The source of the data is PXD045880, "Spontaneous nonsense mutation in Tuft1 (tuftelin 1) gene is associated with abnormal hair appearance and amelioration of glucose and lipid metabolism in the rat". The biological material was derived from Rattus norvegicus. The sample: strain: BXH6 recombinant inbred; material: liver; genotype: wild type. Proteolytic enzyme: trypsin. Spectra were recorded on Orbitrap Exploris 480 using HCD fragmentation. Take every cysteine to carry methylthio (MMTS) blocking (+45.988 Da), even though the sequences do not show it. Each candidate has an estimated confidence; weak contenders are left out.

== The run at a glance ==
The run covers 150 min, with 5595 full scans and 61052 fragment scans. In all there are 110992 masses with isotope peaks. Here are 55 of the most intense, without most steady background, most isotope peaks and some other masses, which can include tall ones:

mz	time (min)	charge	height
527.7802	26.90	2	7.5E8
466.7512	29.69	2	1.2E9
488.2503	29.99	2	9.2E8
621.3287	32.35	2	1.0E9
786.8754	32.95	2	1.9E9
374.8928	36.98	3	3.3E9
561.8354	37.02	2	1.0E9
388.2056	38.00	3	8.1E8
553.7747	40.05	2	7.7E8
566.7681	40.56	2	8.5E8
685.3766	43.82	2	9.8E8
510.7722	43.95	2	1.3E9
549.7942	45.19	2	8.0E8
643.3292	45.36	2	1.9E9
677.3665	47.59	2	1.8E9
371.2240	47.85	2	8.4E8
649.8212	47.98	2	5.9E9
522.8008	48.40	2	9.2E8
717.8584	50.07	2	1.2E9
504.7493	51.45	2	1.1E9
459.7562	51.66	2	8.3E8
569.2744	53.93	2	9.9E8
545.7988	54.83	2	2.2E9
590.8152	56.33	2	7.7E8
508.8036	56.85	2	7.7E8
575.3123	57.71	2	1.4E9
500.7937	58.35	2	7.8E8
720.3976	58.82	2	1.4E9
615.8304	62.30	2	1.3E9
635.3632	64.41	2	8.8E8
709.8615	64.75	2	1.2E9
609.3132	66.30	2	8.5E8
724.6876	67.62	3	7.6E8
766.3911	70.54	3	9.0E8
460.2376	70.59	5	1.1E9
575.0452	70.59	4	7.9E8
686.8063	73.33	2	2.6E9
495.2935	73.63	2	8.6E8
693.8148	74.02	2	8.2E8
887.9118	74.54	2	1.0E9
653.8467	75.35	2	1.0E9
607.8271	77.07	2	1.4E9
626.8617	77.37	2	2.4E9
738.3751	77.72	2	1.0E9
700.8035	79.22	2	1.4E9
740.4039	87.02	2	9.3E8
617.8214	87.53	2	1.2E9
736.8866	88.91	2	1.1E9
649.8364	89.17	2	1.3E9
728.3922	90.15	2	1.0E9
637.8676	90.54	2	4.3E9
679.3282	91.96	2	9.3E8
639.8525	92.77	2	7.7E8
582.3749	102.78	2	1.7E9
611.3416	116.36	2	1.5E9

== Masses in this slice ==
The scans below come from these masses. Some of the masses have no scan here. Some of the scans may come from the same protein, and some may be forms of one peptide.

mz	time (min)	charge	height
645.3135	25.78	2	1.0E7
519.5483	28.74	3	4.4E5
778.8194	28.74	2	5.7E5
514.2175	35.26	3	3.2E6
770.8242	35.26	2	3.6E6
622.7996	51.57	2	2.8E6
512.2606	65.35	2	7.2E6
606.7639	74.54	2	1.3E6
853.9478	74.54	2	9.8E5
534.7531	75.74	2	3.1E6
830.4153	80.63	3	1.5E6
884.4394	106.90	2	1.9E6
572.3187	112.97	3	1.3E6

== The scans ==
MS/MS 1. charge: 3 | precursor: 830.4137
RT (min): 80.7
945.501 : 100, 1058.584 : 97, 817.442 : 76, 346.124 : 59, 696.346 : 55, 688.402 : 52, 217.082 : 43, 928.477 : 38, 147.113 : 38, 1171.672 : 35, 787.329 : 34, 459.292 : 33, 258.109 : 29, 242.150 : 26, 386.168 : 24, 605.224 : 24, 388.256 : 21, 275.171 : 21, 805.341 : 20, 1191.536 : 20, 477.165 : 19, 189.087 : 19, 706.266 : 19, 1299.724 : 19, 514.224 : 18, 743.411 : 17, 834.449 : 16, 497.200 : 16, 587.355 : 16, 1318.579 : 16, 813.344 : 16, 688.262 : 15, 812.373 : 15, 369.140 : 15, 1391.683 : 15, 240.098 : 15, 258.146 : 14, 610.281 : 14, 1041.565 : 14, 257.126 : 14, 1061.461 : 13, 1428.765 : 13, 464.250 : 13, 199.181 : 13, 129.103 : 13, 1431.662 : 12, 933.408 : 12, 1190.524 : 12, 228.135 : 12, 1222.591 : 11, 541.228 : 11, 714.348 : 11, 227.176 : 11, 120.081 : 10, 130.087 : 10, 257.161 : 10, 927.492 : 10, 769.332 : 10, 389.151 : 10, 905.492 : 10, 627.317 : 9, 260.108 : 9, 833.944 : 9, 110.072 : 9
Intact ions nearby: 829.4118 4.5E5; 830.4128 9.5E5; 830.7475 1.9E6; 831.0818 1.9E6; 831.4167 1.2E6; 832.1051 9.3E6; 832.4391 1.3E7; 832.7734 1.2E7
Fragment assignments:
147.11,y1 +K
275.17,y2 +Q
388.26,y3 +L
459.29,y4 +A
587.36,y5 +Q
688.40,y6 +T
817.44,y7 +E
945.50,y8 +Q
1058.58,y9 +L
1171.67,y10 +I
1299.72,y11 +Q
1428.77,y12 +E
217.08,b2 +SE
346.12,b3 +E
477.17,b4 +M
605.22,b5 +Q
706.27,b6 +T
805.34,b7 +V
933.41,b8 +Q
1061.46,b9 +Q
129.10,y1-H2O
130.09,y1-NH3
257.16,y2-H2O
258.15,y2-NH3
927.49,y8-H2O
928.48,y8-NH3
464.25,y8-H2O^2
1041.57,y9-NH3
833.94,y14-H2O^2
688.26,b6-H2O
787.33,b7-H2O
189.09,a2
199.18,internal IL-CO
227.18,internal IL
228.14,internal VQ
240.10,internal QE-H2O
242.15,internal QI
257.13,internal QQ
258.11,internal QE
260.11,internal MQ
386.17,internal QQE
389.15,internal EMQ
514.22,internal QQEQ
834.45,y14-H2O^2 isotope
Possible sequences:
- SEEMQTVQQEQILQETQALQK 99%

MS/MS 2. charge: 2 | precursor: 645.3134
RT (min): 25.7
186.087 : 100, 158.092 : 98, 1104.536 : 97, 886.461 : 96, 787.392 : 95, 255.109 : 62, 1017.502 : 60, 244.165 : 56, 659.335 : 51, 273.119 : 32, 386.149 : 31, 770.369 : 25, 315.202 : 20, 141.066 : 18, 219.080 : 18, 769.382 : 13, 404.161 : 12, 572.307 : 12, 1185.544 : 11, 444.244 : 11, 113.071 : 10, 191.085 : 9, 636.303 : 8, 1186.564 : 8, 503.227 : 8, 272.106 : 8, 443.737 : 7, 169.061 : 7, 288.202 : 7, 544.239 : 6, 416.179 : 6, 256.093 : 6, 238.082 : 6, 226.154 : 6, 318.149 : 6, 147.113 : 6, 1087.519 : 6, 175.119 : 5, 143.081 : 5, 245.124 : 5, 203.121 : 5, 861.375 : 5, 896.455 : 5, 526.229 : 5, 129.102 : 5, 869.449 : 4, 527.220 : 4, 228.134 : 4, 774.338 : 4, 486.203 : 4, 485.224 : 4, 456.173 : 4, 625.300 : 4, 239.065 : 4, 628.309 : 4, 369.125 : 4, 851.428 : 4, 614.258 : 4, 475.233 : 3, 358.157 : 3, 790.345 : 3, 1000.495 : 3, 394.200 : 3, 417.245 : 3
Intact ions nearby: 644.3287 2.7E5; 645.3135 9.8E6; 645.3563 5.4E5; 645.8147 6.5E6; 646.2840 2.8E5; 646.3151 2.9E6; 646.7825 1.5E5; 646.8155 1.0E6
Fragment assignments:
147.11,y1 +K
244.17,y2 +P
315.20,y3 +A
444.24,y4 +E
572.31,y5 +Q
659.34,y6 +S
787.39,y7 +Q
394.20,y7^2
886.46,y8 +V
443.74,y8^2
1017.50,y9 +M
1104.54,y10 +S
186.09,b2 +NA
273.12,b3 +S
404.16,b4 +M
503.23,b5 +V
129.10,y1-H2O
226.15,y2-H2O
769.38,y7-H2O
770.37,y7-NH3
169.06,b2-NH3
255.11,b3-H2O
256.09,b3-NH3
386.15,b4-H2O
486.20,b5-NH3
614.26,b6-NH3
158.09,a2
245.12,a3
475.23,a5
636.30,precursor-H2O^2
191.09,internal SM-CO
219.08,internal SM
228.13,internal VQ
318.15,internal SMV
416.18,internal SQEA
Possible sequences:
- NASMVQSQEAPK 99%

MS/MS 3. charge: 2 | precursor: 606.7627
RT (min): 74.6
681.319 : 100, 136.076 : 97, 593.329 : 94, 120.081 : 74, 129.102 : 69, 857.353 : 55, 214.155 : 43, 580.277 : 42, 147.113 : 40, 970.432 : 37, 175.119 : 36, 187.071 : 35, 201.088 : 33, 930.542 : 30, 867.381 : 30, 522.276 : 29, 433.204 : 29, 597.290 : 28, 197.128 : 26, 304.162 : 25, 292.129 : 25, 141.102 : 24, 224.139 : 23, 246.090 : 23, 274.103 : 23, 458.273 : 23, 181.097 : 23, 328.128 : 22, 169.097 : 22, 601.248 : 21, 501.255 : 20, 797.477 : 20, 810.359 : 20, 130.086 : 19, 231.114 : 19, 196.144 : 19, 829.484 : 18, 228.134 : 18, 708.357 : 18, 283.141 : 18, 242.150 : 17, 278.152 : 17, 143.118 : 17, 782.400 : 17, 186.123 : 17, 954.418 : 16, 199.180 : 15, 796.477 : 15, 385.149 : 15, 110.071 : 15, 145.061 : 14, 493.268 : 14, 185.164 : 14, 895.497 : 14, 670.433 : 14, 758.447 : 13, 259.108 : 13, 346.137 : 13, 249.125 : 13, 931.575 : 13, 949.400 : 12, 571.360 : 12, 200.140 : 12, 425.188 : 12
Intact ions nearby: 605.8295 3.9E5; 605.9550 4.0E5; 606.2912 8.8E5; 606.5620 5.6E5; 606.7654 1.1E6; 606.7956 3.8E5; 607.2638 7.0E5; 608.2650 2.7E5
Fragment assignments:
175.12,y1 +R
304.16,y2 +E
433.20,y3 +E
580.28,y4 +F
681.32,y5 +T
810.36,y6 +E
867.38,y7 +G
954.42,y8 +S
259.11,b2 +(pyro)-QF
346.14,b3 +S
425.19,y7-H2O^2
328.13,b3-H2O
385.15,b4-H2O
231.11,a2
274.10,internal SGE
292.13,internal FSG
120.08,immonium F
Possible sequences:
- (pyro)-QFSGETFEER 99%
Probable co-eluting peptide: QLICDPSYVK (2+), giving y1 147.11, b2 242.15, y5 593.33, y6 708.36, y7 857.35, y8 970.43

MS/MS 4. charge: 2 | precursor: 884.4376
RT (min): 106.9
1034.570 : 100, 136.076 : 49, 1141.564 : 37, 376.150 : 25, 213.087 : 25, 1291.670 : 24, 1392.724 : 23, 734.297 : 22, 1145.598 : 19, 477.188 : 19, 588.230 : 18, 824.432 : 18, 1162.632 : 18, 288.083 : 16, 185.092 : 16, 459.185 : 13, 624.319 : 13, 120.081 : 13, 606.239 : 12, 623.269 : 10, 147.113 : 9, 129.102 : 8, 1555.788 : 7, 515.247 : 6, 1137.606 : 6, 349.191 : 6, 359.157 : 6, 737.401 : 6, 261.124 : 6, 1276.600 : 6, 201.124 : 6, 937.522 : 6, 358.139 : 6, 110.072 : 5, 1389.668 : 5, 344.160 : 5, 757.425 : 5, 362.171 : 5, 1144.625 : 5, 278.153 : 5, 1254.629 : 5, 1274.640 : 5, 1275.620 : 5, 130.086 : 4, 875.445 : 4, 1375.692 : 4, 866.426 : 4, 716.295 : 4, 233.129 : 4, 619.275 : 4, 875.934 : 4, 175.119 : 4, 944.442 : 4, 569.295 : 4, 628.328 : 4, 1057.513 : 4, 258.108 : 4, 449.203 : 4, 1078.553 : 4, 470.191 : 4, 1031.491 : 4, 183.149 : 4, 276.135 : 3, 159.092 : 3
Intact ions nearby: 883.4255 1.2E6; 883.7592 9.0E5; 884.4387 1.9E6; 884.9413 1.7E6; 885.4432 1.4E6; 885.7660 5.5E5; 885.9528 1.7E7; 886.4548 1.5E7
Fragment assignments:
147.11,y1 +K
278.15,y2 +M
349.19,y3 +A
624.32,y5 +FQ
737.40,y6 +L
824.43,y7 +S
937.52,y8 +I
1034.57,y9 +P
1162.63,y10 +Q
1291.67,y11 +E
1392.72,y12 +T
1555.79,y13 +Y
213.09,b2 +DP
376.15,b3 +Y
606.24,b5 +TE
734.30,b6 +Q
944.44,b8 +PI
129.10,y1-H2O
130.09,y1-NH3
261.12,y2-NH3
1144.63,y10-H2O
1145.60,y10-NH3
1274.64,y11-NH3
1375.69,y12-NH3
358.14,b3-H2O
459.19,b4-H2O
588.23,b5-H2O
716.30,b6-H2O
185.09,a2
201.12,internal IS
258.11,internal EQ
276.14,internal FQ
344.16,internal PYT-H2O
359.16,internal TEQ
362.17,internal PYT
619.28,internal PYTEQ
120.08,immonium F
136.08,immonium Y
Possible sequences:
- DPYTEQPISLFQAMK 99%

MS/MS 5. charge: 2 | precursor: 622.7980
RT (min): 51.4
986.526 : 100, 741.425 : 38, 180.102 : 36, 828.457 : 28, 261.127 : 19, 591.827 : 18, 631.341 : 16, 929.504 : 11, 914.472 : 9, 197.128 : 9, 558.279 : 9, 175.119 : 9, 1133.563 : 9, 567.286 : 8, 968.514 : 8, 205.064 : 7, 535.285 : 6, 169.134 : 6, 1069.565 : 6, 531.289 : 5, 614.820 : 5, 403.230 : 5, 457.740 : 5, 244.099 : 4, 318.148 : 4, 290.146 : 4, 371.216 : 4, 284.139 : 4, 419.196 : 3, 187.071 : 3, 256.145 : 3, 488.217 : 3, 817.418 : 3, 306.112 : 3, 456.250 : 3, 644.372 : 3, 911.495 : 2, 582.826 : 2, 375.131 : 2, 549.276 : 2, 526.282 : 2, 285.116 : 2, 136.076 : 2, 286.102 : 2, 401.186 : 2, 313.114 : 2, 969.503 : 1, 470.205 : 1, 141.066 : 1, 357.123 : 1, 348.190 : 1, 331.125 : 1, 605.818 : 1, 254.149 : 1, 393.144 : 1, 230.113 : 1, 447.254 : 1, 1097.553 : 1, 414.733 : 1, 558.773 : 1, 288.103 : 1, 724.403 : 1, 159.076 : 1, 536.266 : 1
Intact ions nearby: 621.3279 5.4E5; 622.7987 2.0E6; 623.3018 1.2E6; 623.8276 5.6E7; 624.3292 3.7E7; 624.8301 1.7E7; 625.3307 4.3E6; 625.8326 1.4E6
Fragment assignments:
348.19,y4
447.25,y5 +V
631.34,y7 +PS
817.42,y8 +W
914.47,y9 +P
457.74,y9^2
187.07,b2 +AD
331.13,b4 +GS
313.11,b4-H2O
159.08,a2
Possible sequences:
- ADGSPWPSVGSGK 90%

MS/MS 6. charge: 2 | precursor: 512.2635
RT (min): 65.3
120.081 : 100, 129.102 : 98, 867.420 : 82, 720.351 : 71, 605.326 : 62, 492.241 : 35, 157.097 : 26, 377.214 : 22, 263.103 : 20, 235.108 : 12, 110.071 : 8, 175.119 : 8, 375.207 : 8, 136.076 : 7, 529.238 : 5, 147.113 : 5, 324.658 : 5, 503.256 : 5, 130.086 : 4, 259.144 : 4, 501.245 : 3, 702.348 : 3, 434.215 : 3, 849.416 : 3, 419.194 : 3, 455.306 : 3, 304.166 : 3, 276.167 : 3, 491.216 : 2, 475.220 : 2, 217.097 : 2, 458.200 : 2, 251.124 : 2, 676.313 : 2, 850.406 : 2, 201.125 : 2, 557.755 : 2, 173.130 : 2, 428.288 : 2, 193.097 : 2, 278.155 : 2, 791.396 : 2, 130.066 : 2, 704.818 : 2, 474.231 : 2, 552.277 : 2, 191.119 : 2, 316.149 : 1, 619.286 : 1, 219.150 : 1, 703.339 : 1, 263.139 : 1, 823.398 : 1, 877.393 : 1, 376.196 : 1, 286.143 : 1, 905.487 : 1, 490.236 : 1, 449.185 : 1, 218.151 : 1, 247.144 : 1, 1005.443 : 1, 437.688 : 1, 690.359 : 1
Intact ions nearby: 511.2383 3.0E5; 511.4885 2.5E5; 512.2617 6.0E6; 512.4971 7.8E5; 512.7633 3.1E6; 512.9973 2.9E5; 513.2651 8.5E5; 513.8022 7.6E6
Fragment assignments:
175.12,y1 +R
276.17,y2 +T
377.21,y3 +T
492.24,y4 +D
605.33,y5 +L
720.35,y6 +D
867.42,y7 +F
434.22,y7^2
157.10,b2 +GV
304.17,b3 +F
419.19,b4 +D
474.23,y4-H2O
475.22,y4-NH3
702.35,y6-H2O
129.10,a2
503.26,precursor-H2O^2
219.15,internal VF-CO
235.11,internal FD-CO
247.14,internal VF
263.10,internal FD
491.22,internal FDLD
120.08,immonium F
Possible sequences:
- GVFDLDTTR 99%

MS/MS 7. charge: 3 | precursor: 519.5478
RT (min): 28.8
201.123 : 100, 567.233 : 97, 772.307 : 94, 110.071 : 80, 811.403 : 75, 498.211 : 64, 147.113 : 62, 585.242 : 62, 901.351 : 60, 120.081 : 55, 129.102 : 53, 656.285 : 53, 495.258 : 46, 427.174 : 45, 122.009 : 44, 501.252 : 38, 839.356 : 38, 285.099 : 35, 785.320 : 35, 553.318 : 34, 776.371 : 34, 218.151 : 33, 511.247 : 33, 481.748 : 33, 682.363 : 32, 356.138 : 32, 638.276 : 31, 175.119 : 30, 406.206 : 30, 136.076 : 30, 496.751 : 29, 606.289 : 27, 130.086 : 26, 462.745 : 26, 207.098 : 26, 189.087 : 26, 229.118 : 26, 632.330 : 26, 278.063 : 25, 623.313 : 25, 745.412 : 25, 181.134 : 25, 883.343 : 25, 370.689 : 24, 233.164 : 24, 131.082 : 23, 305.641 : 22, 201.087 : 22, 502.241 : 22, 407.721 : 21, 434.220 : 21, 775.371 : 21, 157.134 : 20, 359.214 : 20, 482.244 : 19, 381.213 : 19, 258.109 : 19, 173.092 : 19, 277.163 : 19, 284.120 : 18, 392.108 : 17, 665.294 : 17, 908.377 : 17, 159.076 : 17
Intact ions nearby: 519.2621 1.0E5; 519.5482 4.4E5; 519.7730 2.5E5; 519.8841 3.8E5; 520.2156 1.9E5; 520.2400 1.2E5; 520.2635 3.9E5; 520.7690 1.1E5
Fragment assignments:
147.11,y1 +K
218.15,y2 +A
381.21,y3 +Y
495.26,y4 +N
623.31,y5 +Q
772.31,y6 +C
901.35,y7 +E
285.10,b2 +HM(ox)
356.14,b3 +A
427.17,b4 +A
498.21,b5 +A
585.24,b6 +S
656.29,b7 +A
785.32,b8 +E
129.10,y1-H2O
130.09,y1-NH3
201.12,y2-NH3
606.29,y5-NH3
883.34,y7-H2O
567.23,b6-H2O
284.12,b6-H2O^2
638.28,b7-H2O
131.08,internal AS-CO
159.08,internal AS
173.09,internal AE-CO
201.09,internal AE
278.06,internal CQ
392.11,internal CQN
110.07,immonium H
136.08,immonium Y
Possible sequences:
- HM(ox)AAASAECQNYAK 99%

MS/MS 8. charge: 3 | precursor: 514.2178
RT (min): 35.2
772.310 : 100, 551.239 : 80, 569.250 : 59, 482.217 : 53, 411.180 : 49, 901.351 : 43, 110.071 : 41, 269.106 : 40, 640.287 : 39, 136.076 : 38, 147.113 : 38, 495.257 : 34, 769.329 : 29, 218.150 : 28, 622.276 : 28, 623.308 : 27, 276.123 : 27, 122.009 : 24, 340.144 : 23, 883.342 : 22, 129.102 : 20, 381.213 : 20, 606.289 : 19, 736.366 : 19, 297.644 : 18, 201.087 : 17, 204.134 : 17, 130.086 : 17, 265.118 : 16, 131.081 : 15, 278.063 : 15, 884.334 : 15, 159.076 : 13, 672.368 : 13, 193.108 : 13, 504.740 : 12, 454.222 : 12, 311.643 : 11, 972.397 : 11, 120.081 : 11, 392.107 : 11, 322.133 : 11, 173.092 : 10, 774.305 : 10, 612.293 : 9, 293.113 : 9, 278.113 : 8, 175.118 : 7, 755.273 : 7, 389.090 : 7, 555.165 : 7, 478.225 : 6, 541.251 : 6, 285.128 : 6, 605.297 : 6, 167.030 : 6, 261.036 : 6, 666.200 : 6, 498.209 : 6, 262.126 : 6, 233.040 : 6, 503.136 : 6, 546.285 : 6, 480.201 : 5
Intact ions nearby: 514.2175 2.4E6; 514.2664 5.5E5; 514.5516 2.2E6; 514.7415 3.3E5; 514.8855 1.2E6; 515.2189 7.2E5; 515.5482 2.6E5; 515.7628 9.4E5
Relative to scan 7, this peptide measures about 15.99 Da lighter. The peaks in common include scan 7's y1, y2, y3, y4, y5, y6 and y7. Shifted by that mass: that scan's b2 to 269.11, b3 to 340.14, b4 to 411.18, b5 to 482.22, b6 to 569.25.
Fragment assignments:
147.11,y1 +K
218.15,y2 +A
381.21,y3 +Y
495.26,y4 +N
623.31,y5 +Q
772.31,y6 +C
901.35,y7 +E
972.40,y8 +A
269.11,b2 +HM
340.14,b3 +A
411.18,b4 +A
482.22,b5 +A
569.25,b6 +S
285.13,b6^2
640.29,b7 +A
769.33,b8 +E
129.10,y1-H2O
130.09,y1-NH3
478.23,y4-NH3
606.29,y5-NH3
883.34,y7-H2O
884.33,y7-NH3
322.13,b3-H2O
551.24,b6-H2O
276.12,b6-H2O^2
622.28,b7-H2O
311.64,b7-H2O^2
454.22,a5
541.25,a6
612.29,a7
131.08,internal AS-CO
159.08,internal AS
173.09,internal AE-CO
201.09,internal AE
278.06,internal CQ
278.11,internal NY
392.11,internal CQN
555.17,internal CQNY
110.07,immonium H
136.08,immonium Y
Possible sequences:
- HMAAASAECQNYAK 99%

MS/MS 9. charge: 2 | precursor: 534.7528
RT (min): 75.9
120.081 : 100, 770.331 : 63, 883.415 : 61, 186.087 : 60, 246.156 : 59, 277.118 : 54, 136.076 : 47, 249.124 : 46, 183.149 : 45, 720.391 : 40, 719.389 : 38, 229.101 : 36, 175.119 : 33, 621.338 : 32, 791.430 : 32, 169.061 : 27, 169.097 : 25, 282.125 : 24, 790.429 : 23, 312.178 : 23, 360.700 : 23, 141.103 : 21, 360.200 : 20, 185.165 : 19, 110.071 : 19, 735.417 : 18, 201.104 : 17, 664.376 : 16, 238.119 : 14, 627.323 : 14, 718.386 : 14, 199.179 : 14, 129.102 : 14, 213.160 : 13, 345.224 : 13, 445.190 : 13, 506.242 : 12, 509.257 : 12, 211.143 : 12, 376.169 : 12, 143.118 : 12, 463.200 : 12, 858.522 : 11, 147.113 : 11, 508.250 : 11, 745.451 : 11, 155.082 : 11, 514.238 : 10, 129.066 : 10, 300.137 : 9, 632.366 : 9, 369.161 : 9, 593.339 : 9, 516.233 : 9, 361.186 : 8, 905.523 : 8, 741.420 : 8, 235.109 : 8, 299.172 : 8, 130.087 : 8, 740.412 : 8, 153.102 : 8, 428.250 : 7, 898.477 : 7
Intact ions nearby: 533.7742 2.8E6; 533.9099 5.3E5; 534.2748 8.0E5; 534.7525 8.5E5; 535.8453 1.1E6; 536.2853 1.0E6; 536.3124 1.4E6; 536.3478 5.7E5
Fragment assignments:
175.12,y1 +R
345.22,y3 +GL
621.34,y5 +FE
770.33,y6 +C
883.42,y7 +L
506.24,y8^2 +Q
186.09,b2 +GQ
299.17,b3 +L
169.06,b2-NH3
120.08,immonium F
Possible sequences:
- GQLCFEGLR 99%

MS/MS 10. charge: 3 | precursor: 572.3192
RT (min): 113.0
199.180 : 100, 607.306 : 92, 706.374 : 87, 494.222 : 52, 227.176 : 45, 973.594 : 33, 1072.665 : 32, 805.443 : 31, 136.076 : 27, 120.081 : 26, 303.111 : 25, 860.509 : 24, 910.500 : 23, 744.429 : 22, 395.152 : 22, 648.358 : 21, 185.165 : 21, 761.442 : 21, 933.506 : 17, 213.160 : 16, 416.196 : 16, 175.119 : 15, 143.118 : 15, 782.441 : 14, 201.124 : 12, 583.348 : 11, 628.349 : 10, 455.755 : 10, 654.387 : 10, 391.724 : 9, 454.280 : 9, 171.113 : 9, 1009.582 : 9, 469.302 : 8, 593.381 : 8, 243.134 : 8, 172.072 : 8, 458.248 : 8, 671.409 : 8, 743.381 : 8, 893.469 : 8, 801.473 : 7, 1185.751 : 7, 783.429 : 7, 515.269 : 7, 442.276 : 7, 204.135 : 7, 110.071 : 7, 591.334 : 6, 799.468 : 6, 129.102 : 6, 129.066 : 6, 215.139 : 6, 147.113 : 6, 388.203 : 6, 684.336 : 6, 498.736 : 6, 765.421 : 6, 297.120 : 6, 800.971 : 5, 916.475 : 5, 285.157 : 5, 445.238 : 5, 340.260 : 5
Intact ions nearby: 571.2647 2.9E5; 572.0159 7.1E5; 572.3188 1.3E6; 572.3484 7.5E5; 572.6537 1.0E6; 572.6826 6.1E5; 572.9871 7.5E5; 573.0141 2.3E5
Fragment assignments:
175.12,y1 +R
395.15,y3 +CA
494.22,y4 +V
607.31,y5 +L
706.37,y6 +V
805.44,y7 +V
933.51,y8 +Q
227.18,b2 +LL
340.26,b3 +L
469.30,b4 +E
583.35,b5 +N
654.39,b6 +A
782.44,b7 +Q
910.50,b8 +Q
916.48,y8-NH3
765.42,b7-NH3
893.47,b8-NH3
199.18,a2
185.17,internal VL-CO
213.16,internal VL
215.14,internal LE-CO
243.13,internal LE
Possible sequences:
- LLLENAQQVVLVCAR 99%
Probable co-eluting peptide: LLGNMIVIVLGHHLGK (3+), giving y1 147.11, y2 204.14, y4 454.28, y5 591.33, y6 648.36, y7 761.44, y8 860.51, y9 973.59, y10 1072.67, y11 1185.75

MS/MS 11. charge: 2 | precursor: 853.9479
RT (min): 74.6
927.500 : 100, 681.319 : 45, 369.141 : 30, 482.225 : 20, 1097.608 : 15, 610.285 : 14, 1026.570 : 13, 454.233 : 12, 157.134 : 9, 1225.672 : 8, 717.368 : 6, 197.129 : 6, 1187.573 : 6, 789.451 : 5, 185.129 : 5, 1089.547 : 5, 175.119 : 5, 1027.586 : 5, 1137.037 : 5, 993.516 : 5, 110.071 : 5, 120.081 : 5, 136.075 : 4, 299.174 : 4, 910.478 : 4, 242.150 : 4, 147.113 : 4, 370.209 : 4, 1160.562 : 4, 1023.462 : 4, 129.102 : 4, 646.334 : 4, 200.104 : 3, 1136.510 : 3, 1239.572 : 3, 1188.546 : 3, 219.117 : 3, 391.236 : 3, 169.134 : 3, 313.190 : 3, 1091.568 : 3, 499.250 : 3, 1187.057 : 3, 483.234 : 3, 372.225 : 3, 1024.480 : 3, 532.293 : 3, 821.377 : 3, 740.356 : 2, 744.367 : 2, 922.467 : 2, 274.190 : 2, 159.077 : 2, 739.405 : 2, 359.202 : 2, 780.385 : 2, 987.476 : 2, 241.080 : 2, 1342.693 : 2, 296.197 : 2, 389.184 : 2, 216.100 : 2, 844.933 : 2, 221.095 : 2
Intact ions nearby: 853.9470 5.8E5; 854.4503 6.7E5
Fragment assignments:
175.12,y1 +R
532.29,y5
646.33,y6 +N
717.37,y7 +A
927.50,y9 +PI
1026.57,y10 +V
1097.61,y11 +A
1225.67,y12 +Q
241.08,b2 +(pyro)-QE
369.14,b3 +Q
482.23,b4 +I
610.29,b5 +Q
681.32,b6 +A
780.39,b7 +V
910.48,y9-NH3
454.23,a4
844.93,precursor-H2O^2
157.13,internal IA-CO
169.13,internal VP-CO
185.13,internal IA
197.13,internal VP
200.10,internal QA
216.10,internal SQ
242.15,internal QI
299.17,internal QAV
313.19,internal IQA
370.21,internal QIQ
499.25,internal EQIQ
Possible sequences:
- (pyro)-QEQIQAVPIANSQAAR 99%

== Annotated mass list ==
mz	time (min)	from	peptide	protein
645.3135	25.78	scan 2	NASMVQSQEAPK	Rrbp1
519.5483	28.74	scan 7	HM(ox)AAASAECQNYAK	Rrbp1
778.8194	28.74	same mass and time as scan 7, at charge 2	HM(ox)AAASAECQNYAK	Rrbp1
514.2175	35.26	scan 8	HMAAASAECQNYAK	Rrbp1
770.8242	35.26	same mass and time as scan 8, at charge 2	HMAAASAECQNYAK	Rrbp1
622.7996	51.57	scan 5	ADGSPWPSVGSGK	Dpyd
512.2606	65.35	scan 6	GVFDLDTTR	Amdhd1
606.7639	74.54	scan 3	(pyro)-QFSGETFEER	Amdhd1
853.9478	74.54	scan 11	(pyro)-QEQIQAVPIANSQAAR	Plec
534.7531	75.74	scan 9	GQLCFEGLR	Plec
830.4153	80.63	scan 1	SEEMQTVQQEQILQETQALQK	Plec
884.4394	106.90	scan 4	DPYTEQPISLFQAMK	Plec
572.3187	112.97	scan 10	LLLENAQQVVLVCAR	Amdhd1

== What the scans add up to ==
- Scans 1, 4, 9 and 11: 4 peptides of Plectin (Plec, P30427). These scans cover residues 1370-1385, 2613-2633, 3110-3118 and 3913-3927 of its 4687 residues.
- Scans 2, 7 and 8: 2 peptides of Ribosome-binding protein 1 (Rrbp1, F1M853). These scans cover residues 661-672 and 1255-1268 of its 1453 residues.
- Scans 3, 6 and 10: 3 peptides of Probable imidazolonepropionase (Amdhd1, D4AAV1). These scans cover residues 92-106, 147-156 and 321-329 of its 511 residues.